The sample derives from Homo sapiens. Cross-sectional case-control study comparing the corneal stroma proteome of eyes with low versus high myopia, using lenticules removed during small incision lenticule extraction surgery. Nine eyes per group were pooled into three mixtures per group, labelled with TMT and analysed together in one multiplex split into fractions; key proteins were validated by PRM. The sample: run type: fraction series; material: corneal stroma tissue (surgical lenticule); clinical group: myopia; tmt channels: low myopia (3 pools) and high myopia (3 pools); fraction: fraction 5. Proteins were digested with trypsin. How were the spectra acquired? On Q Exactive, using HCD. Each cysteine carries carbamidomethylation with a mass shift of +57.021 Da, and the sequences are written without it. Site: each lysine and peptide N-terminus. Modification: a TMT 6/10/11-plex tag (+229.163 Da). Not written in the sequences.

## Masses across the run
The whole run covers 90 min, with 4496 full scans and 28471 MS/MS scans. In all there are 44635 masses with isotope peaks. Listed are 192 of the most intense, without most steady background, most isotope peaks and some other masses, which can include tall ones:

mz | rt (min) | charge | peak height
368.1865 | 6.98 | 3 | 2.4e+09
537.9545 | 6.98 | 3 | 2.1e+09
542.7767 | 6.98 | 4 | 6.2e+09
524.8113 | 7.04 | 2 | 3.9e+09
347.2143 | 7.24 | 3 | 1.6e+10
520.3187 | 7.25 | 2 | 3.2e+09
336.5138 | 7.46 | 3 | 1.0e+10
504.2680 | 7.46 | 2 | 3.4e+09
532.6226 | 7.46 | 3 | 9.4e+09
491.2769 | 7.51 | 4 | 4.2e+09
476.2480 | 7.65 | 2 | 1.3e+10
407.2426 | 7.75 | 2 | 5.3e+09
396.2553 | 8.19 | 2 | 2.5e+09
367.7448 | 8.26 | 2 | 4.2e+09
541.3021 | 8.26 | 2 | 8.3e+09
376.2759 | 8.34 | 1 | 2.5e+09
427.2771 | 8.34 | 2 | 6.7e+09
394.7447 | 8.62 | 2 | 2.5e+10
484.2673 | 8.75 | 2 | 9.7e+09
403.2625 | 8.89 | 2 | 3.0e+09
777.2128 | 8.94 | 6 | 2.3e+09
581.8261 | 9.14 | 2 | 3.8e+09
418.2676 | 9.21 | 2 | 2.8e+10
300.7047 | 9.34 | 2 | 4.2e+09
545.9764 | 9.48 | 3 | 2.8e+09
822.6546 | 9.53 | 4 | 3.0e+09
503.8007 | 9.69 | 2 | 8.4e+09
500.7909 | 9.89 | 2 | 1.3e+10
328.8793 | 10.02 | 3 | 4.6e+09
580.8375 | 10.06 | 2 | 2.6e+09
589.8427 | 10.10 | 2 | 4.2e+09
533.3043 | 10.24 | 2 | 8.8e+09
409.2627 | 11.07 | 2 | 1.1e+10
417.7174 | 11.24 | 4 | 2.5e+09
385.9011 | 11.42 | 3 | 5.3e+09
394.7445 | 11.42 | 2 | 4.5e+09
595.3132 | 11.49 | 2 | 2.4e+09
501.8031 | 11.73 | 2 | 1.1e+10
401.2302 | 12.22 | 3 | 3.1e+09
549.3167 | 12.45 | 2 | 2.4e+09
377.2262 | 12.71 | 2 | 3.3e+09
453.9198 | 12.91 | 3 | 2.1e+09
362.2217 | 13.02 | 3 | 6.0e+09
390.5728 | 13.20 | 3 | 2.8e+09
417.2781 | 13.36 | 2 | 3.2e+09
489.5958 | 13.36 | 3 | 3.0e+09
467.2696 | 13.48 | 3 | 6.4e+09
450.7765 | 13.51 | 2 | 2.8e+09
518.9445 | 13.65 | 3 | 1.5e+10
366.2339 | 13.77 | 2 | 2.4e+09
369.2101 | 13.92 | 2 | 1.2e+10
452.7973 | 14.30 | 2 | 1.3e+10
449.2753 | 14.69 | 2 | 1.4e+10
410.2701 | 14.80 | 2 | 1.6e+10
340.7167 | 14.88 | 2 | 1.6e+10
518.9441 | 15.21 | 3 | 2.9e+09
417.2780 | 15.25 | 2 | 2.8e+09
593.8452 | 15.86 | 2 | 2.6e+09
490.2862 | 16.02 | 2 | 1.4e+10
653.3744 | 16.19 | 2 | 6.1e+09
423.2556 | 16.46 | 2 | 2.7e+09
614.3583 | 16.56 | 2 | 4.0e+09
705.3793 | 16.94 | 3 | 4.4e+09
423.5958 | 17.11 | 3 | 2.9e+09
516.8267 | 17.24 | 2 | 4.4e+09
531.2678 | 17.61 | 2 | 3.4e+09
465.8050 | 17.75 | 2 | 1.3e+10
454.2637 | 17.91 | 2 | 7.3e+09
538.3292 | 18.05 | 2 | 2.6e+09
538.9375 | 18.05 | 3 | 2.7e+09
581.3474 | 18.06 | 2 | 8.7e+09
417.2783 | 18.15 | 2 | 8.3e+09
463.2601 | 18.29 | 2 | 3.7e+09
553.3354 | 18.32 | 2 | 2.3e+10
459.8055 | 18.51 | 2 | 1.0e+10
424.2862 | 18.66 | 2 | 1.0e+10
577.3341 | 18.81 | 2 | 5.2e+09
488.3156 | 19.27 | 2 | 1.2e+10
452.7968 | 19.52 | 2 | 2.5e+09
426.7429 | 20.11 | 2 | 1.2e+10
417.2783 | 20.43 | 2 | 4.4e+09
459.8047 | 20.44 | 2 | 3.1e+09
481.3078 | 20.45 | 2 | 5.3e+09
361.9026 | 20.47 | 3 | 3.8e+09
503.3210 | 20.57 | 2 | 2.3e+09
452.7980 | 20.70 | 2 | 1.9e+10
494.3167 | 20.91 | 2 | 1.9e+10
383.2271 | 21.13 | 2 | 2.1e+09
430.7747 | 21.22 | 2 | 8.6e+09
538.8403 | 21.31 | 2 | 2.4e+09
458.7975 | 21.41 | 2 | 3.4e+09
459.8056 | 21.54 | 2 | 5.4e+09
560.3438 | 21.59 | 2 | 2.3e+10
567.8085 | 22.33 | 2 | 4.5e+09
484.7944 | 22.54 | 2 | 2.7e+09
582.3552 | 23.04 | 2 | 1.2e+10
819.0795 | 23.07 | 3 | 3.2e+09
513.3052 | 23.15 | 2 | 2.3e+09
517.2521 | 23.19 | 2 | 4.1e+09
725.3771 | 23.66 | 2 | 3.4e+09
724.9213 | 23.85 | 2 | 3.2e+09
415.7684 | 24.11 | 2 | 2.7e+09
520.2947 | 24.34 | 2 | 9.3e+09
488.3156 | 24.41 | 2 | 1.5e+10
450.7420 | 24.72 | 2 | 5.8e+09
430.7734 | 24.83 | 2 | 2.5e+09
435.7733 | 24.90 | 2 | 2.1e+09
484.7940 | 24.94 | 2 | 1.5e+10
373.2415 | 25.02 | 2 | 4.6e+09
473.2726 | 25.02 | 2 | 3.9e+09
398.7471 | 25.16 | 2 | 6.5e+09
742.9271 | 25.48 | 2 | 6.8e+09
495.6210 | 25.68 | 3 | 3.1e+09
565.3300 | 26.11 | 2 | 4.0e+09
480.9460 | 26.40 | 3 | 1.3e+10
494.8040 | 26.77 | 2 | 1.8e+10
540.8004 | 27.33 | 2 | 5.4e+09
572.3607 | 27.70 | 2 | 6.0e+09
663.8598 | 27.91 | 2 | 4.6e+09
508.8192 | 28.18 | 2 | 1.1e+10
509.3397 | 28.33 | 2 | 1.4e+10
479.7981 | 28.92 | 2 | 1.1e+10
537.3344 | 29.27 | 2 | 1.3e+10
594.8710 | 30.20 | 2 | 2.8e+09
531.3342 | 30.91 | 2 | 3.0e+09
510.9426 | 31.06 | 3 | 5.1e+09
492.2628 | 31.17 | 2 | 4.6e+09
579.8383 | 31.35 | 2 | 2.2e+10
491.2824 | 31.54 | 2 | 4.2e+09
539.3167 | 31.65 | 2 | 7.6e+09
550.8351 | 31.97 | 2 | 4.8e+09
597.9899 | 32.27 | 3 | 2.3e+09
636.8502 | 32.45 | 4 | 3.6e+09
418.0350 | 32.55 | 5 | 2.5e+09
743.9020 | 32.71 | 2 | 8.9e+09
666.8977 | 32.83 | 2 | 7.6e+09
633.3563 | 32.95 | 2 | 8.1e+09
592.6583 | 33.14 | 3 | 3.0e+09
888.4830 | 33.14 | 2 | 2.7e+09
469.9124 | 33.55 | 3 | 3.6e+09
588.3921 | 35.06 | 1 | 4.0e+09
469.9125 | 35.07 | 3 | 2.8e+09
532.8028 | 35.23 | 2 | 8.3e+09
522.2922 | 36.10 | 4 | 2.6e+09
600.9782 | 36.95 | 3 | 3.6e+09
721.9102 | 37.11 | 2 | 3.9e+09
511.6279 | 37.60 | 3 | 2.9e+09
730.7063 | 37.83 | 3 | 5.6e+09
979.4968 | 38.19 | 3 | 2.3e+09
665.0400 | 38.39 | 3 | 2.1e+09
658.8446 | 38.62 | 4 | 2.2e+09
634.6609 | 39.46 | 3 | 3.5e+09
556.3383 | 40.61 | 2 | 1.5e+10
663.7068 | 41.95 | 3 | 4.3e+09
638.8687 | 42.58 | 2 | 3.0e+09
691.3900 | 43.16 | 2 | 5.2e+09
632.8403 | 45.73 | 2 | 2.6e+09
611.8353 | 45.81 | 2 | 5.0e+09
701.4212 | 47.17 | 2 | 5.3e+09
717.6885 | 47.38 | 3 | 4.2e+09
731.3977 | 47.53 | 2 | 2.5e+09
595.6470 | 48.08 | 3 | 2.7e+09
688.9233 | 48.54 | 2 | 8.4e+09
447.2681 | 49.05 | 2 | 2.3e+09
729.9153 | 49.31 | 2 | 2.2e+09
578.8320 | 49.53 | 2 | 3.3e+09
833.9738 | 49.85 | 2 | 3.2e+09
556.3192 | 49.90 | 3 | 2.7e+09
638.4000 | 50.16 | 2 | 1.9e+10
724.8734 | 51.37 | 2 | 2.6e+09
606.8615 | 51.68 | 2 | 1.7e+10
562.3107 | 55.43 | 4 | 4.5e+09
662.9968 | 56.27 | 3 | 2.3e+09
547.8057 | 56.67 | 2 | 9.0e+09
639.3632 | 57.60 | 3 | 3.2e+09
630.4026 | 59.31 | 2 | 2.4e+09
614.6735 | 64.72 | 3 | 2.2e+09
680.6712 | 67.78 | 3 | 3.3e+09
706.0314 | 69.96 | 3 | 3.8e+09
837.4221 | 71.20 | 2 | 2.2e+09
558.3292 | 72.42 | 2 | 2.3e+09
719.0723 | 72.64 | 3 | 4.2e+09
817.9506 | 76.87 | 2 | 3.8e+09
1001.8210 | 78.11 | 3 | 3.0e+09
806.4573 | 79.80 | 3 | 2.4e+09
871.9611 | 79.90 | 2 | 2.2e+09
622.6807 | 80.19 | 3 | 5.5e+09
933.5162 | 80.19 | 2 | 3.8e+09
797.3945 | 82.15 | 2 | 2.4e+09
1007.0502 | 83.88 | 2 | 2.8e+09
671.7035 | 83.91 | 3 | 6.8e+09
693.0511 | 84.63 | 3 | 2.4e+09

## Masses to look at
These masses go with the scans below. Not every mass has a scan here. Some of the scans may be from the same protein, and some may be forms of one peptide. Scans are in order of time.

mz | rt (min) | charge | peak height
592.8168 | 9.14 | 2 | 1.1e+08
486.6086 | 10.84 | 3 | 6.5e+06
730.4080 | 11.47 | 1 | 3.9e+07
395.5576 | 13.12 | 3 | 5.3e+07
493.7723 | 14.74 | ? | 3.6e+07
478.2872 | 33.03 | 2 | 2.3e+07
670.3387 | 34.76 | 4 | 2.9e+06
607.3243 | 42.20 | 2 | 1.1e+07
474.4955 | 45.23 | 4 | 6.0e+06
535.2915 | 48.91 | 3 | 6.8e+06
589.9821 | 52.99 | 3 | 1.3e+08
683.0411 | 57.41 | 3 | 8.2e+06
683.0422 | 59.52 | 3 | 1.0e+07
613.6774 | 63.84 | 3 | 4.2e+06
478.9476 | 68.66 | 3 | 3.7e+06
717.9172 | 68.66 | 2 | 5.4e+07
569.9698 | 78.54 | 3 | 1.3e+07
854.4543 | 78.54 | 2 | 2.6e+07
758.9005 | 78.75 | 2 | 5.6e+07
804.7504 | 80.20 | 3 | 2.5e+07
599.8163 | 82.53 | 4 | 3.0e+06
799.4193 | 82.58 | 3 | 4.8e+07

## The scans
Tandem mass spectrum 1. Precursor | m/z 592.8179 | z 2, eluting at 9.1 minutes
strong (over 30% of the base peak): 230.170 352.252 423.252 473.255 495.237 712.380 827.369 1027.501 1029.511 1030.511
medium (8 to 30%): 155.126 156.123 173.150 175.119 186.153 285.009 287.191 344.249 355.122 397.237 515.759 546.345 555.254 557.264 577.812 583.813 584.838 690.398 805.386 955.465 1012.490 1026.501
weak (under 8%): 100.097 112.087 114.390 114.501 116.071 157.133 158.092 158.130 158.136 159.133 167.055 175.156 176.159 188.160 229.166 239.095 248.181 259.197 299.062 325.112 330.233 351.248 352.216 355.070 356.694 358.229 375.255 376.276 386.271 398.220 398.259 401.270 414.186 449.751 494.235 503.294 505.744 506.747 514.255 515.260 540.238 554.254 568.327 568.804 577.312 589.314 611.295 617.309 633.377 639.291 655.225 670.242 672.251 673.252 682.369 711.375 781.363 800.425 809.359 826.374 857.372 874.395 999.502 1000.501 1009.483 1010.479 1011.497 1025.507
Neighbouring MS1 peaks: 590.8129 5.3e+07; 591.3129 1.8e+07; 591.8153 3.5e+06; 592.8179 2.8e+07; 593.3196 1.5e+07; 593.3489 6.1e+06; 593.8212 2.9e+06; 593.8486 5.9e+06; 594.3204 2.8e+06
Fragment ions: no ion series assigned
Putative peptide: no peptide assigned

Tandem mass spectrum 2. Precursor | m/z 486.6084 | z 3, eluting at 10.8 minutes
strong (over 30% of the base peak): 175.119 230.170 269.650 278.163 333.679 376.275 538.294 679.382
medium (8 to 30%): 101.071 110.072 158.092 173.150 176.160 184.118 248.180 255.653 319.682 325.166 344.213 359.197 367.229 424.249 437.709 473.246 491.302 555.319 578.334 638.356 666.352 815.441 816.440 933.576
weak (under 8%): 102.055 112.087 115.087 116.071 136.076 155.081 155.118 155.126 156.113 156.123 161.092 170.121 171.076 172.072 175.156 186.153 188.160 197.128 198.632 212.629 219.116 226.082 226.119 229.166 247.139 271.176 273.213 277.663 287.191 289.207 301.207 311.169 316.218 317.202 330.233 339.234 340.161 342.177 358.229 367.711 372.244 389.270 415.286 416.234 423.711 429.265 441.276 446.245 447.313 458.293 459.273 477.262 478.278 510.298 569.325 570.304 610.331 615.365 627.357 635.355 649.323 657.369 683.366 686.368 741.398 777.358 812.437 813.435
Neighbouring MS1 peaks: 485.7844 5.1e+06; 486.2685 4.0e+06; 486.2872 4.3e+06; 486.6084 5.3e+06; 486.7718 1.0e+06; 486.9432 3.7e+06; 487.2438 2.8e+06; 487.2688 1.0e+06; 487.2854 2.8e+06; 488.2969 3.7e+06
Fragment ions: {"376.28": "y1", "491.30": "y2", "578.33": "y3", "679.38": "y4", "367.23": "b1", "184.12": "b1^2", "424.25": "b2", "212.63": "b2^2", "538.29": "b3", "269.65": "b3^2", "666.35": "b4", "333.68": "b4^2", "649.32": "b4-NH3", "325.17": "b4-NH3^2", "339.23": "a1", "510.30": "a3", "638.36": "a4", "101.07": "immonium Q", "110.07": "immonium H", "230.17": "tag ion"}
Putative peptide: HGNQITSDK (prob. 0.99)
Protein: Fibromodulin (FMOD, Q06828)

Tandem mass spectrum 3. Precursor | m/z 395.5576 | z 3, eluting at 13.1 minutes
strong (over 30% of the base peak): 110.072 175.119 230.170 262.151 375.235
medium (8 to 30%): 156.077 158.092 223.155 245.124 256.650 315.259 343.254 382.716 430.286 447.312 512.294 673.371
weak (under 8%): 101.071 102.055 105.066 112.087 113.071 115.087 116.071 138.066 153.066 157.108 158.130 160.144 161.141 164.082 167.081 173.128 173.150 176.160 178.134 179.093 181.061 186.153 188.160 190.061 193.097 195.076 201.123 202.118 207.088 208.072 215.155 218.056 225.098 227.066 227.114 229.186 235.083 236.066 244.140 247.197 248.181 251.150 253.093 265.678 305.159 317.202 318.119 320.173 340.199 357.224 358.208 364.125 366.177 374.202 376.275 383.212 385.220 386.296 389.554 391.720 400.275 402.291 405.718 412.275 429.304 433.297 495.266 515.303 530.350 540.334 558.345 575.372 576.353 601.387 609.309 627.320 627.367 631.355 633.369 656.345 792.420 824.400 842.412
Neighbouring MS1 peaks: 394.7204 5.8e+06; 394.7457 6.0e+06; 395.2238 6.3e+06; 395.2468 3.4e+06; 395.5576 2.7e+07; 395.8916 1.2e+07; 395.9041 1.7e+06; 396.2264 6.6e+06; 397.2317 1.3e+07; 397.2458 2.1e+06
Fragment ions: {"175.12": "y1", "262.15": "y2", "375.24": "y3", "512.29": "y4", "256.65": "y4^2", "627.32": "y5", "842.41": "y7", "343.25": "b1", "430.29": "b2", "558.35": "b3", "673.37": "b4", "405.72": "b5^2", "157.11": "y1-H2O", "158.09": "y1-NH3", "244.14": "y2-H2O", "245.12": "y2-NH3", "357.22": "y3-H2O", "358.21": "y3-NH3", "495.27": "y4-NH3", "609.31": "y5-H2O", "305.16": "y5-H2O^2", "824.40": "y7-H2O", "412.28": "b2-H2O", "540.33": "b3-H2O", "656.35": "b4-NH3", "792.42": "b5-H2O", "315.26": "a1", "402.29": "a2", "530.35": "a3", "389.55": "precursor-H2O^3", "173.13": "internal IS-CO", "201.12": "internal IS", "223.16": "internal HI-CO", "225.10": "internal N(deam)H-CO", "251.15": "internal HI", "253.09": "internal N(deam)H", "366.18": "internal N(deam)HI", "101.07": "immonium Q", "110.07": "immonium H", "112.09": "immonium R-NH3", "230.17": "tag ion"}
Putative peptide: LSQN(deam)HISR (prob. 0.99)
Protein: Prolargin (PRELP, P51888)

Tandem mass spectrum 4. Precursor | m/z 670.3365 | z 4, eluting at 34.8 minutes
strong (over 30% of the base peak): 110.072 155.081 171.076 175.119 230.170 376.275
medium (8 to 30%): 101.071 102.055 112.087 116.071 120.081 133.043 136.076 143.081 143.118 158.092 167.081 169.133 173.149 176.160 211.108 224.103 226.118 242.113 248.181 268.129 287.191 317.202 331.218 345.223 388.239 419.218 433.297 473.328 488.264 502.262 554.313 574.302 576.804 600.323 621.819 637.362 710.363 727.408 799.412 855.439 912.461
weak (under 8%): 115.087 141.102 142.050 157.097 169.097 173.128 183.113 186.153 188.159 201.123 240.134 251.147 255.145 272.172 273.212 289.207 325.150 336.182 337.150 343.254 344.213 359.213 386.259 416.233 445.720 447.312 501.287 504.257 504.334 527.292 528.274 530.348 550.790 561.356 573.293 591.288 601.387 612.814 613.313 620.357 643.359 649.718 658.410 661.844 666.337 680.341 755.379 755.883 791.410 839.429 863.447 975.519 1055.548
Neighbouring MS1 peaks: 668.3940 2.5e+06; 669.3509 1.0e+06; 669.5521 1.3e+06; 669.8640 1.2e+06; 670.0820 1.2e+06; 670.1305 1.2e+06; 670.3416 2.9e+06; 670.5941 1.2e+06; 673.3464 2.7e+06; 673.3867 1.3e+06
Fragment ions: {"175.12": "y1", "272.17": "y2", "591.29": "y5", "791.41": "y7", "445.72": "b5^2", "502.26": "b6^2", "550.79": "b7^2", "600.32": "b8^2", "680.34": "b9^2", "158.09": "y1-NH3", "255.15": "y2-NH3", "527.29": "y5-CH4SO", "727.41": "y7-CH4SO", "101.07": "immonium Q", "102.06": "immonium E", "112.09": "immonium R-NH3", "133.04": "immonium C(cam)", "230.17": "tag ion"}
Putative peptide: RQECSIPVCGQDQVTVAM(ox)TPR with an M+1 precursor (prob. 0.80); else another sequence or form (prob. 0.20)
Protein: Prothrombin (F2, P00734), if the peptide is right

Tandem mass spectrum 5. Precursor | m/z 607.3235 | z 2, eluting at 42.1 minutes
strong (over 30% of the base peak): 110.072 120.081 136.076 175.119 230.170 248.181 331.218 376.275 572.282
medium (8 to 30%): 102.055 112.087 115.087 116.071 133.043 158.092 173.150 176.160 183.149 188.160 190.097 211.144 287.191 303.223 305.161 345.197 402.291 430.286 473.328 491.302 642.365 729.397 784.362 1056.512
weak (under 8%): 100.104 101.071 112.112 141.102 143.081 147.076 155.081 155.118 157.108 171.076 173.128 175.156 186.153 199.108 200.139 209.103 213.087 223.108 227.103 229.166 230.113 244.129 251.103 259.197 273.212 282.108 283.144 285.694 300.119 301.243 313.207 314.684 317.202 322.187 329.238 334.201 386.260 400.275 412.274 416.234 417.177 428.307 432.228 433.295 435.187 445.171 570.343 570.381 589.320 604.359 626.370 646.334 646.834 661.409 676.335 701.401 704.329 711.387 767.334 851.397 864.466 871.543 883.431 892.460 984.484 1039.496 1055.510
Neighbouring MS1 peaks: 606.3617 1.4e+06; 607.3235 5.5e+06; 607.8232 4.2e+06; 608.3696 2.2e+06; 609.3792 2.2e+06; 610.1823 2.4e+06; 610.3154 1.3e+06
Fragment ions: {"175.12": "y1", "322.19": "y2", "572.28": "y4", "784.36": "y6", "883.43": "y7", "331.22": "b1", "430.29": "b2", "642.37": "b4", "729.40": "b5", "892.46": "b6", "157.11": "y1-H2O", "158.09": "y1-NH3", "305.16": "y2-NH3", "767.33": "y6-NH3", "412.27": "b2-H2O", "711.39": "b5-H2O", "303.22": "a1", "402.29": "a2", "701.40": "a5", "864.47": "a6", "282.11": "internal PDS-H2O", "300.12": "internal PDS", "112.09": "immonium R-NH3", "120.08": "immonium F", "136.08": "immonium Y", "230.17": "tag ion"}
Putative peptide: TVPDSYFR (prob. 0.99)
Protein: Fibromodulin (FMOD, Q06828)

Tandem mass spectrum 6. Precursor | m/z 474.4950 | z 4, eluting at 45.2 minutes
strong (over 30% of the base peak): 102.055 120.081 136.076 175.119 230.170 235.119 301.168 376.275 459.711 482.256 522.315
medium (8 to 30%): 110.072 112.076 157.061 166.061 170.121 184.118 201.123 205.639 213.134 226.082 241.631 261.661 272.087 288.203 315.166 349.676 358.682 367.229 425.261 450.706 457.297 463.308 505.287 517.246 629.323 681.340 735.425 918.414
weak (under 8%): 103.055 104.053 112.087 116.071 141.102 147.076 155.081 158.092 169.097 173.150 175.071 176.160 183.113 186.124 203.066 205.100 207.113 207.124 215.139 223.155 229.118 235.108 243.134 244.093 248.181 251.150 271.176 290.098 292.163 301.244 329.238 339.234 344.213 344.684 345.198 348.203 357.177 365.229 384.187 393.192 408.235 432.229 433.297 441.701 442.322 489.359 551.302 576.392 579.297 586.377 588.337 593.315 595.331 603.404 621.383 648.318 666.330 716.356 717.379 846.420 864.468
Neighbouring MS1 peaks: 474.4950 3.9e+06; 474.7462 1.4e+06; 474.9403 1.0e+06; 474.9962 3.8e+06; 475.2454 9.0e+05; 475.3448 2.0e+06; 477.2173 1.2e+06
Fragment ions: {"175.12": "y1", "288.20": "y2", "425.26": "y3", "213.13": "y3^2", "522.32": "y4", "261.66": "y4^2", "621.38": "y5", "735.43": "y6", "864.47": "y7", "367.23": "b1", "184.12": "b1^2", "482.26": "b2", "241.63": "b2^2", "629.32": "b3", "315.17": "b3^2", "716.36": "b4", "358.68": "b4^2", "918.41": "b6", "459.71": "b6^2", "158.09": "y1-NH3", "271.18": "y2-NH3", "408.24": "y3-NH3", "505.29": "y4-NH3", "349.68": "b4-H2O^2", "393.19": "b5-H2O^2", "450.71": "b6-H2O^2", "339.23": "a1", "147.08": "internal SS-CO", "157.06": "internal SS-H2O", "175.07": "internal SS", "201.12": "internal DL-CO", "203.07": "internal SD", "207.11": "internal FS-CO", "207.12": "internal PH-CO", "215.14": "internal LE-CO", "223.16": "internal HL-CO", "226.08": "internal EN-H2O", "229.12": "internal DL", "235.11": "internal FS", "235.12": "internal PH", "243.13": "internal LE", "244.09": "internal EN", "251.15": "internal HL", "272.09": "internal SSD-H2O", "290.10": "internal SSD", "348.20": "internal PHL", "357.18": "internal LEN", "102.06": "immonium E", "110.07": "immonium H", "112.09": "immonium R-NH3", "120.08": "immonium F", "230.17": "tag ion"}
Putative peptide: HDFSSDLENVPHLR (prob. 0.99)
Protein: Prolargin (PRELP, P51888)

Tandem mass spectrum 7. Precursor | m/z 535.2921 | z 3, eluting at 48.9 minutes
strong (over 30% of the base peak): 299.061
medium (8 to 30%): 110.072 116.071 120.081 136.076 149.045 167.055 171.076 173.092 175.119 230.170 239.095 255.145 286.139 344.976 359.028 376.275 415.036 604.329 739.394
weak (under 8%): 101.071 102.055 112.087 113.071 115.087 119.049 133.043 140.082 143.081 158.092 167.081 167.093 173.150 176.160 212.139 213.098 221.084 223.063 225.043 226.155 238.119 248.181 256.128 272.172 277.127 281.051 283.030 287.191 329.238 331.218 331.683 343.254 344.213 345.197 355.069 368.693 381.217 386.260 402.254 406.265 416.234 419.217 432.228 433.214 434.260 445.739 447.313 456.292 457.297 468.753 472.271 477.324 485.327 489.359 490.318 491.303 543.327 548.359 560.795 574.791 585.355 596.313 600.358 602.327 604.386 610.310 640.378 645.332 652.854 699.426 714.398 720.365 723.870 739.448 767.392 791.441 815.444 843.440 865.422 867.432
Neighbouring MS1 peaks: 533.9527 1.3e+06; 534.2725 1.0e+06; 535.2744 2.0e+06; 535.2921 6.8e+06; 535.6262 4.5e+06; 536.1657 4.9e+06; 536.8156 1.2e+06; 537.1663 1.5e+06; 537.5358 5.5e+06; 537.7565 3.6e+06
Fragment ions: {"175.12": "y1", "272.17": "y2", "456.29": "y4", "543.33": "y5", "640.38": "y6", "739.45": "y7", "445.74": "y8^2", "344.21": "b1", "472.27": "b2", "585.36": "b3", "714.40": "b4", "865.42": "b5", "158.09": "y1-NH3", "255.15": "y2-NH3", "101.07": "immonium Q", "102.06": "immonium E", "112.09": "immonium R-NH3", "230.17": "tag ion"}
Putative peptide: NQLEEVPSALPR + a sodium ion in place of a proton (+21.982 Da) (site open) (prob. 0.40); else another sequence or form (prob. 0.60)
Protein: Prolargin (PRELP, P51888), if the peptide is right

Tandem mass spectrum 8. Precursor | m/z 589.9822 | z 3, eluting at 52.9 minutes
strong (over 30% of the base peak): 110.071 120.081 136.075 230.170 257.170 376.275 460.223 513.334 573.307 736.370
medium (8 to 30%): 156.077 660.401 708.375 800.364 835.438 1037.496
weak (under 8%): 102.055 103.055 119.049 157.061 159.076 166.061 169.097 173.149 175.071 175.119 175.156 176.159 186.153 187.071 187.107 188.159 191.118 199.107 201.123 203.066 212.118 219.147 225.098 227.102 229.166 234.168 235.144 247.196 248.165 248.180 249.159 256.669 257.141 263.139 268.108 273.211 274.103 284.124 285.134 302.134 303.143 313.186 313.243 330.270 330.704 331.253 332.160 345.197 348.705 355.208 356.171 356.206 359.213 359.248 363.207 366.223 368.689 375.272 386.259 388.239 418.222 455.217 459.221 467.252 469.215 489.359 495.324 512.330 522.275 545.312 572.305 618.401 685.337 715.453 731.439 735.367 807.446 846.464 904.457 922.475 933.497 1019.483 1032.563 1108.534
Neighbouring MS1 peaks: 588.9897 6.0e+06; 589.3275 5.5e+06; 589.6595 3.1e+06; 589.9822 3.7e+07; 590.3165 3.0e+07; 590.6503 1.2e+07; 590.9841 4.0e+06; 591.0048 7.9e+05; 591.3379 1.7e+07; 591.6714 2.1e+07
Fragment ions: {"376.28": "y1", "513.33": "y2", "257.17": "y2^2", "660.40": "y3", "330.70": "y3^2", "731.44": "y4", "366.22": "y4^2", "846.46": "y5", "933.50": "y6", "467.25": "y6^2", "1032.56": "y7", "345.20": "b1", "460.22": "b2", "573.31": "b3", "736.37": "b4", "835.44": "b5", "922.48": "b6", "1037.50": "b7", "1108.53": "b8", "359.25": "y1-NH3", "495.32": "y2-H2O", "904.46": "b6-H2O", "1019.48": "b7-H2O", "545.31": "a3", "708.38": "a4", "807.45": "a5", "159.08": "internal DA-CO", "169.10": "internal VS-H2O", "175.07": "internal SD-CO", "187.07": "internal DA", "187.11": "internal VS", "203.07": "internal SD", "235.14": "internal YV-CO", "257.14": "internal FH-CO", "263.14": "internal YV", "274.10": "internal SDA", "284.12": "internal VSD-H2O", "285.13": "internal FH", "302.13": "internal VSD", "356.17": "internal AFH", "110.07": "immonium H", "120.08": "immonium F", "136.08": "immonium Y", "230.17": "tag ion"}
Putative peptide: DDLYVSDAFHK (prob. 0.99)
Protein: Antithrombin-III (SERPINC1, P01008)

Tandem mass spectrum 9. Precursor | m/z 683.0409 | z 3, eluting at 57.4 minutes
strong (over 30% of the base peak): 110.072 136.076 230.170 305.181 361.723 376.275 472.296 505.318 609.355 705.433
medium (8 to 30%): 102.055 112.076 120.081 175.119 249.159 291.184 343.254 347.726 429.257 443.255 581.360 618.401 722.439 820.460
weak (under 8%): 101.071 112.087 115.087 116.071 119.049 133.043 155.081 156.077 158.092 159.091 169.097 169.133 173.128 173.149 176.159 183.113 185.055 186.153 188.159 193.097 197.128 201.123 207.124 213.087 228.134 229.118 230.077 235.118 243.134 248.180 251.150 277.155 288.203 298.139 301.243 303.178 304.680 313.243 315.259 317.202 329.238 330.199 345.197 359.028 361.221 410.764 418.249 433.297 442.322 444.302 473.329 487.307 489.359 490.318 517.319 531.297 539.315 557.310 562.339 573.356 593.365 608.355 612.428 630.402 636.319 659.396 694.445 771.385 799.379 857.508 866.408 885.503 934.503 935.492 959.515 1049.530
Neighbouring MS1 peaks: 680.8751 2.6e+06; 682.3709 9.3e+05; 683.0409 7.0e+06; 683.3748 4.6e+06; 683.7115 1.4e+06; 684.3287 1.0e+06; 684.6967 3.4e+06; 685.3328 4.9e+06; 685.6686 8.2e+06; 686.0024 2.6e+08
Fragment ions: {"376.28": "y1", "505.32": "y2", "618.40": "y3", "705.43": "y4", "820.46": "y5", "934.50": "y6", "1049.53": "y7", "343.25": "b1", "472.30": "b2", "609.36": "b3", "305.18": "b3^2", "722.44": "b4", "361.72": "b4^2", "885.50": "b5", "443.26": "b5^2", "557.31": "b7^2", "487.31": "y2-H2O", "315.26": "a1", "444.30": "a2", "581.36": "a3", "694.45": "a4", "857.51": "a5", "173.13": "internal SI-CO", "183.11": "internal SI-H2O", "201.12": "internal SI", "229.12": "internal LN(deam)", "230.08": "internal N(deam)N", "243.13": "internal IE", "249.16": "internal LY-CO", "251.15": "internal HL", "277.16": "internal LY", "102.06": "immonium E", "110.07": "immonium H", "136.08": "immonium Y", "230.17": "tag ion"}
Putative peptide: LEHLYLN(deam)NN(deam)SIEK (prob. 0.85); else LEHLYLNN(deam)N(deam)SIEK (prob. 0.10)
The doubt is over which residue is modified.
Protein: Prolargin (PRELP, P51888)

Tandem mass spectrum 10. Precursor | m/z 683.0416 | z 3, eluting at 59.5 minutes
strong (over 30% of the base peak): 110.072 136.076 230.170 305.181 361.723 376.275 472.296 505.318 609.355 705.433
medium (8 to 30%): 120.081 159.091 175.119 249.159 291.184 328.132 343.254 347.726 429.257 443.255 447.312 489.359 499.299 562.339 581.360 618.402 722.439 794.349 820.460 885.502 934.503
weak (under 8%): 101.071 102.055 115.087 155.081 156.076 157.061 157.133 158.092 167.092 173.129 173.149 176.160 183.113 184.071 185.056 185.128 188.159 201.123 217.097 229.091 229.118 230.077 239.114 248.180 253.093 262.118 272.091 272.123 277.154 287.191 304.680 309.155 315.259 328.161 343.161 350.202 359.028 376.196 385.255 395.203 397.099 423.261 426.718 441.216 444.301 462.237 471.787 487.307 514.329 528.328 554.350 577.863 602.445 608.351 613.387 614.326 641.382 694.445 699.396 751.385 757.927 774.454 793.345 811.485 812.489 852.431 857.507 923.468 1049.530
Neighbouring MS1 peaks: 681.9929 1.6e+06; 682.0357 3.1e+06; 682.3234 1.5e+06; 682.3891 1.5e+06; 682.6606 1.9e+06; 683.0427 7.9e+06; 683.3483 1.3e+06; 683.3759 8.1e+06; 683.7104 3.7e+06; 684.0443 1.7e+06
The same precursor as scan 9, but 2 min later. Recurring here: scan 9's b5^2, y1, y2, y3, y4, y5, y6 and y7.
Fragment ions: {"376.28": "y1", "505.32": "y2", "618.40": "y3", "705.43": "y4", "820.46": "y5", "934.50": "y6", "1049.53": "y7", "343.25": "b1", "472.30": "b2", "609.36": "b3", "305.18": "b3^2", "722.44": "b4", "361.72": "b4^2", "885.50": "b5", "443.26": "b5^2", "614.33": "b8^2", "487.31": "y2-H2O", "315.26": "a1", "444.30": "a2", "581.36": "a3", "694.45": "a4", "857.51": "a5", "173.13": "internal SI-CO", "183.11": "internal SI-H2O", "201.12": "internal SI", "229.12": "internal LN(deam)", "230.08": "internal N(deam)N", "249.16": "internal LY-CO", "277.15": "internal LY", "343.16": "internal LN(deam)N", "102.06": "immonium E", "110.07": "immonium H", "136.08": "immonium Y", "230.17": "tag ion"}
Putative peptide: LEHLYLN(deam)NN(deam)SIEK (prob. 0.90); else LEHLYLNN(deam)N(deam)SIEK (prob. 0.10)
The doubt is over which residue is modified.
Protein: Prolargin (PRELP, P51888)

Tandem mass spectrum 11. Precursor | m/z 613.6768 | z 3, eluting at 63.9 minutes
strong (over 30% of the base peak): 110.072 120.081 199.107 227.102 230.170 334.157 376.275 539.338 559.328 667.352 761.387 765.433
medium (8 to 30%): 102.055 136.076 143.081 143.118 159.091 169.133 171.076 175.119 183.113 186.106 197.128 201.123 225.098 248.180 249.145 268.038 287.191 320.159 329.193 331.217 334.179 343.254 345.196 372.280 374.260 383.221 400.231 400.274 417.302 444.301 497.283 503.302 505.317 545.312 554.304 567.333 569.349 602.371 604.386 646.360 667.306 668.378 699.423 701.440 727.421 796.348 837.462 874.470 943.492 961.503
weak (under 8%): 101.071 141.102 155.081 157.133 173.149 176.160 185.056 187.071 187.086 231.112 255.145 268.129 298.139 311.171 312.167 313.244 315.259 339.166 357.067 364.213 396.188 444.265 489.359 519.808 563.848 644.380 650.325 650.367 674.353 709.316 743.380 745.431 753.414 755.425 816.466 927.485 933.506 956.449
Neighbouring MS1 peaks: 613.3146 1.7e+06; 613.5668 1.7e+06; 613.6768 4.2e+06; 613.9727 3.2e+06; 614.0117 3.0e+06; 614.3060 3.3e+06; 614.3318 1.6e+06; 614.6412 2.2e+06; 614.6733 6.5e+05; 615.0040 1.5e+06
Fragment ions: {"376.28": "y1", "539.34": "y2", "668.38": "y3", "765.43": "y4", "383.22": "y4^2", "331.22": "b1", "444.30": "b2", "559.33": "b3", "646.36": "b4", "761.39": "b5", "874.47": "b6", "961.50": "b7", "650.37": "y3-H2O", "743.38": "b5-H2O", "943.49": "b7-H2O", "933.51": "a7", "102.06": "immonium E", "136.08": "immonium Y", "230.17": "tag ion"}
Putative peptide: TIN(deam)SDISIPEYK (prob. 0.99)
Protein: Mammaglobin-B (SCGB2A1, O75556)

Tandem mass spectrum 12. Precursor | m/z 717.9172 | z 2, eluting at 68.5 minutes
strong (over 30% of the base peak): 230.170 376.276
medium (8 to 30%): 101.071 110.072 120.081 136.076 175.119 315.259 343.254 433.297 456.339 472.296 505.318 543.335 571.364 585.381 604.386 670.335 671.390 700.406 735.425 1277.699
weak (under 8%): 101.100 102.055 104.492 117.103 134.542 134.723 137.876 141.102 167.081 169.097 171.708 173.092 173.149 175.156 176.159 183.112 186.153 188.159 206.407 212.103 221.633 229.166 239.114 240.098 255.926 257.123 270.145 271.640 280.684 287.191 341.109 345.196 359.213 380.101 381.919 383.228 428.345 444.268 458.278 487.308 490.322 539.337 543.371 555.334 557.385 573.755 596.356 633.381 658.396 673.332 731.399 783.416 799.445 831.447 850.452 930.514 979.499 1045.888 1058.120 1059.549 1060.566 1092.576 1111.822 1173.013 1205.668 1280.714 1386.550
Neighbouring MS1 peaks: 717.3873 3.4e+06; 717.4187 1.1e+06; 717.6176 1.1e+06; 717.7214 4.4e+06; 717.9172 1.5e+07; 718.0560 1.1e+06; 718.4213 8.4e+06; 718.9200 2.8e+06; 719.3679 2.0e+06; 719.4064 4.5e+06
Fragment ions: {"376.28": "y1", "505.32": "y2", "604.39": "y3", "735.43": "y4", "850.45": "y5", "979.50": "y6", "1092.58": "y7", "343.25": "b1", "456.34": "b2", "585.38": "b3", "700.41": "b4", "831.45": "b5", "930.51": "b6", "1059.55": "b7", "487.31": "y2-H2O", "359.21": "y4-H2O^2", "315.26": "a1", "428.35": "a2", "557.39": "a3", "102.06": "immonium E", "230.17": "tag ion"}
Putative peptide: LLEDMVEK (prob. 0.99)
Protein: Mammaglobin-B (SCGB2A1, O75556)

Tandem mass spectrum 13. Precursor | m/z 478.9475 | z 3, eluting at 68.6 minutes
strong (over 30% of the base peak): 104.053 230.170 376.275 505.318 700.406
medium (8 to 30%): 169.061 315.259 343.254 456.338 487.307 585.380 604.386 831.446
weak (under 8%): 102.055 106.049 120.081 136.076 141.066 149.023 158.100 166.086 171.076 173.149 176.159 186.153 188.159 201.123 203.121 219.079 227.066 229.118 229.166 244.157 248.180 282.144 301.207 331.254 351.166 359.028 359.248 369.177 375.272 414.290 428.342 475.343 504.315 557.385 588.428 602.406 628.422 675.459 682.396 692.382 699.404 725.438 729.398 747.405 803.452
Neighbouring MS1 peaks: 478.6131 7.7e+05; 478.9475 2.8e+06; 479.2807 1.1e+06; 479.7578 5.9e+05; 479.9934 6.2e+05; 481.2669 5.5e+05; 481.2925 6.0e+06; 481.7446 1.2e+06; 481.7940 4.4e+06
The same neutral mass as scan 12, in a different charge state and at about the same time. Shared peaks include that scan's b1, b2, b3, b4, b5, y1, y2 and y3.
Fragment ions: {"376.28": "y1", "505.32": "y2", "604.39": "y3", "343.25": "b1", "456.34": "b2", "585.38": "b3", "700.41": "b4", "831.45": "b5", "359.25": "y1-NH3", "487.31": "y2-H2O", "244.16": "y2-H2O^2", "682.40": "b4-H2O", "315.26": "a1", "428.34": "a2", "557.39": "a3", "803.45": "a5", "201.12": "internal VE-CO", "229.12": "internal VE", "102.06": "immonium E", "104.05": "immonium M", "230.17": "tag ion"}
Putative peptide: LLEDMVEK (prob. 0.99)
Protein: Mammaglobin-B (SCGB2A1, O75556)

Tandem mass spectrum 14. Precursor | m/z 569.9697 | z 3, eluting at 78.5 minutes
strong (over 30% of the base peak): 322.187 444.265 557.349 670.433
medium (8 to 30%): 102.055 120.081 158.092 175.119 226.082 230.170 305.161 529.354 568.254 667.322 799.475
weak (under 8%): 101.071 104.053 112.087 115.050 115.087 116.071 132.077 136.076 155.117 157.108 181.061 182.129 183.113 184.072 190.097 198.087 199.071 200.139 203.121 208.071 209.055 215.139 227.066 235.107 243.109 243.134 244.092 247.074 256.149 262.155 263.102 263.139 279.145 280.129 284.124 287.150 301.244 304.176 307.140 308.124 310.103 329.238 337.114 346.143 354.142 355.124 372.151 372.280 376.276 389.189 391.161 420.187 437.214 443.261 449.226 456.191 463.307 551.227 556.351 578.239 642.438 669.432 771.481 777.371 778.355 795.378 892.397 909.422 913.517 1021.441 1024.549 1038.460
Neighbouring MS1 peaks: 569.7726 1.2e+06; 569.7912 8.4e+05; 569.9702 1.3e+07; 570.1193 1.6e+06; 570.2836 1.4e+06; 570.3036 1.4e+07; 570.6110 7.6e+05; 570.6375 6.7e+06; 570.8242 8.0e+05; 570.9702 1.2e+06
Fragment ions: {"175.12": "y1", "322.19": "y2", "437.21": "y3", "568.25": "y4", "667.32": "y5", "795.38": "y6", "909.42": "y7", "1038.46": "y8", "329.24": "b1", "444.27": "b2", "557.35": "b3", "670.43": "b4", "799.48": "b5", "913.52": "b6", "157.11": "y1-H2O", "158.09": "y1-NH3", "304.18": "y2-H2O", "305.16": "y2-NH3", "420.19": "y3-NH3", "551.23": "y4-NH3", "777.37": "y6-H2O", "778.36": "y6-NH3", "389.19": "y6-H2O^2", "892.40": "y7-NH3", "1021.44": "y8-NH3", "1024.55": "b7-NH3", "301.24": "a1", "529.35": "a3", "642.44": "a4", "771.48": "a5", "215.14": "internal IE-CO", "226.08": "internal EN-H2O", "235.11": "internal DF-CO", "243.11": "internal NQ", "243.13": "internal IE", "244.09": "internal EN", "247.07": "internal MD", "263.10": "internal DF", "346.14": "internal VMD", "354.14": "internal ENQ-H2O", "372.15": "internal ENQ", "101.07": "immonium Q", "102.06": "immonium E", "104.05": "immonium M", "112.09": "immonium R-NH3", "120.08": "immonium F", "230.17": "tag ion"}
Putative peptide: VDIIENQVMDFR (prob. 0.99)
Protein: Glutathione S-transferase Mu 3 (GSTM3, P21266)

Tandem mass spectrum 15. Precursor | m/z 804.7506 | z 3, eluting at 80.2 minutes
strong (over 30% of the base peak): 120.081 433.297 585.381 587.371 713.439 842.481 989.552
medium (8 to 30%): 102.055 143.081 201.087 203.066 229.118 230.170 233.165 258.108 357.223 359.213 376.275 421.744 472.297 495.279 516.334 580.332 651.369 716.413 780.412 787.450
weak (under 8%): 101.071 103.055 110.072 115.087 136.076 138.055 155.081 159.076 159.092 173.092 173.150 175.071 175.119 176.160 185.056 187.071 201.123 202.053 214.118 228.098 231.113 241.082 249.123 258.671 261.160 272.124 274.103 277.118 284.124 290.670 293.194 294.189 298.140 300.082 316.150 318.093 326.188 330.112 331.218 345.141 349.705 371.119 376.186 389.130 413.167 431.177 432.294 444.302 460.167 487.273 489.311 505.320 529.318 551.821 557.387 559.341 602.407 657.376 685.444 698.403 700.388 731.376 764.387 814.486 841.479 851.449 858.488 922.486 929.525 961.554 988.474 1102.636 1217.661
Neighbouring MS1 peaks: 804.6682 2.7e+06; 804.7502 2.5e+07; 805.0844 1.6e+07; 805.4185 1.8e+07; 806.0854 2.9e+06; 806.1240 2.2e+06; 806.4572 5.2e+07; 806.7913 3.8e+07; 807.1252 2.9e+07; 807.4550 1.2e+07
Fragment ions: {"376.28": "y1", "433.30": "y2", "580.33": "y3", "290.67": "y3^2", "651.37": "y4", "326.19": "y4^2", "780.41": "y5", "851.45": "y6", "922.49": "y7", "359.21": "b1", "472.30": "b2", "585.38": "b3", "713.44": "b4", "842.48": "b5", "989.55": "b6", "1102.64": "b7", "1217.66": "b8", "516.33": "y3-CH4SO", "258.67": "y3-CH4SO^2", "587.37": "y4-CH4SO", "294.19": "y4-CH4SO^2", "716.41": "y5-CH4SO", "787.45": "y6-CH4SO", "858.49": "y7-CH4SO", "929.53": "y8-CH4SO", "331.22": "a1", "444.30": "a2", "557.39": "a3", "685.44": "a4", "814.49": "a5", "961.55": "a6", "115.09": "internal AA-CO", "143.08": "internal AA", "159.08": "internal DA-CO", "173.09": "internal AE-CO", "175.07": "internal DS-CO", "185.06": "internal DS-H2O", "187.07": "internal DA", "201.09": "internal AE", "201.12": "internal ID-CO", "203.07": "internal DS", "214.12": "internal AAA", "229.12": "internal ID", "233.17": "internal FI-CO", "249.12": "internal EF-CO", "258.11": "internal QE", "261.16": "internal FI", "272.12": "internal AAE", "274.10": "internal SDA", "277.12": "internal EF", "298.14": "internal IDS-H2O", "300.08": "internal DSD-H2O", "316.15": "internal IDS", "318.09": "internal DSD", "345.14": "internal SDAA", "376.19": "internal FID", "389.13": "internal DSDA", "431.18": "internal IDSD", "101.07": "immonium Q", "102.06": "immonium E", "120.08": "immonium F", "230.17": "tag ion"}
Putative peptide: ELLQEFIDSDAAAEAM(ox)GK (prob. 0.99)
Protein: Mammaglobin-B (SCGB2A1, O75556)

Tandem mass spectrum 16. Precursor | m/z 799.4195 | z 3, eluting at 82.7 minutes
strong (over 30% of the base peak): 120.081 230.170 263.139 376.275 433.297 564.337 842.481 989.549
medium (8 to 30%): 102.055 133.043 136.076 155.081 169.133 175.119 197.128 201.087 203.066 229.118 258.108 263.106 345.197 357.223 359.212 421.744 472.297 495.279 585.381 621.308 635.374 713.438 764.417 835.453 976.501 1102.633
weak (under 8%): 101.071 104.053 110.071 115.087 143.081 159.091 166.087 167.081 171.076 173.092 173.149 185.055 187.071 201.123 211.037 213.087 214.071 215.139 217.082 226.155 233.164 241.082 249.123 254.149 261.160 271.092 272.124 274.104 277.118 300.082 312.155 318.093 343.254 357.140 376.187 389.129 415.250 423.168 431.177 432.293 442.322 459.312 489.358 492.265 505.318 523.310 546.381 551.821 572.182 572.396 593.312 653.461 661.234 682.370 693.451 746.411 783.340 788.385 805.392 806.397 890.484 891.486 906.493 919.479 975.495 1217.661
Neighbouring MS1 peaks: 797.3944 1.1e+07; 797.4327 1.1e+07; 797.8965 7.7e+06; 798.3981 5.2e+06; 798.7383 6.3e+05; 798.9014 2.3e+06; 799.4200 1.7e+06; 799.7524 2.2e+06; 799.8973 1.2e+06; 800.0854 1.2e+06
Relative to scan 15, this peptide measures about 15.99 Da lighter. Recurring here: that scan's b3, b4, b5, b6, b7, b8, y1 and y2. Shifted by that mass: scan 15's y3 to 564.34, y4 to 635.37, y5 to 764.42, y6 to 835.45, y7 to 906.49.
Fragment ions: {"376.28": "y1", "433.30": "y2", "564.34": "y3", "635.37": "y4", "764.42": "y5", "835.45": "y6", "906.49": "y7", "359.21": "b1", "472.30": "b2", "585.38": "b3", "713.44": "b4", "842.48": "b5", "989.55": "b6", "1102.63": "b7", "1217.66": "b8", "746.41": "y5-H2O", "115.09": "internal AA-CO", "143.08": "internal AA", "173.09": "internal AE-CO", "185.06": "internal DS-H2O", "187.07": "internal DA", "201.09": "internal AE", "201.12": "internal ID-CO", "203.07": "internal DS", "229.12": "internal ID", "233.16": "internal FI-CO", "249.12": "internal EF-CO", "258.11": "internal QE", "261.16": "internal FI", "272.12": "internal AAE", "274.10": "internal SDA", "277.12": "internal EF", "300.08": "internal DSD-H2O", "318.09": "internal DSD", "376.19": "internal FID", "389.13": "internal DSDA", "431.18": "internal IDSD", "101.07": "immonium Q", "102.06": "immonium E", "104.05": "immonium M", "120.08": "immonium F", "230.17": "tag ion"}
Putative peptide: ELLQEFIDSDAAAEAMGK (prob. 0.99)
Protein: Mammaglobin-B (SCGB2A1, O75556)

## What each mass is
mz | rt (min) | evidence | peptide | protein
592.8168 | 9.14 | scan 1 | unlabelled | -
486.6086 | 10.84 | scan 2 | HGNQITSDK | FMOD
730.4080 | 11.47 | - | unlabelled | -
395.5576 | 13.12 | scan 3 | LSQN(deam)HISR | PRELP
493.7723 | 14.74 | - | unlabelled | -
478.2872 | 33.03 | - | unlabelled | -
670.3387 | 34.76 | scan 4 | RQECSIPVCGQDQVTVAM(ox)TPR with an M+1 precursor (uncertain) | F2, if the peptide is right
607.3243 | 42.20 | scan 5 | TVPDSYFR | FMOD
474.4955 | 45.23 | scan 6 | HDFSSDLENVPHLR | PRELP
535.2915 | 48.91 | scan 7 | NQLEEVPSALPR and a sodium ion in place of a proton (+21.982 Da), position not fixed by the fragments (only a guess) | PRELP, if the peptide is right
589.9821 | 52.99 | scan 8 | DDLYVSDAFHK | SERPINC1
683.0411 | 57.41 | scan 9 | LEHLYLN(deam)NN(deam)SIEK (site uncertain) | PRELP
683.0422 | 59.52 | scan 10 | LEHLYLN(deam)NN(deam)SIEK (site uncertain) | PRELP
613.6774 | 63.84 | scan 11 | TIN(deam)SDISIPEYK | SCGB2A1
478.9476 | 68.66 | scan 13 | LLEDMVEK | SCGB2A1
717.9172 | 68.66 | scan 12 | LLEDMVEK | SCGB2A1
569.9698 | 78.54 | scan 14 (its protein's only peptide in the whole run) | VDIIENQVMDFR | GSTM3 (rests on one peptide)
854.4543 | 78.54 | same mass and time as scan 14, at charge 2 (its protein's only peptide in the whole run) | VDIIENQVMDFR | GSTM3 (rests on one peptide)
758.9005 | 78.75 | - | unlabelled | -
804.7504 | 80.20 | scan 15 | ELLQEFIDSDAAAEAM(ox)GK | SCGB2A1
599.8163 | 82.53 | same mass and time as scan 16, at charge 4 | ELLQEFIDSDAAAEAMGK | SCGB2A1
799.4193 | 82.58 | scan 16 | ELLQEFIDSDAAAEAMGK | SCGB2A1

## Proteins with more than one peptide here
- Scans 2 and 5: 2 peptides of Fibromodulin (FMOD, Q06828). These scans cover residues 137-145 and 258-265 of its 376 residues.
- Scans 3, 6, 9 and 10: 3 peptides of Prolargin (PRELP, P51888). These scans cover residues 178-185, 313-325 and 340-353 of its 382 residues. Scan 7 may belong here too.
- Scans 11, 12, 13, 15 and 16: 3 peptides of Mammaglobin-B (SCGB2A1, O75556). These scans cover residues 24-61 of its 95 residues.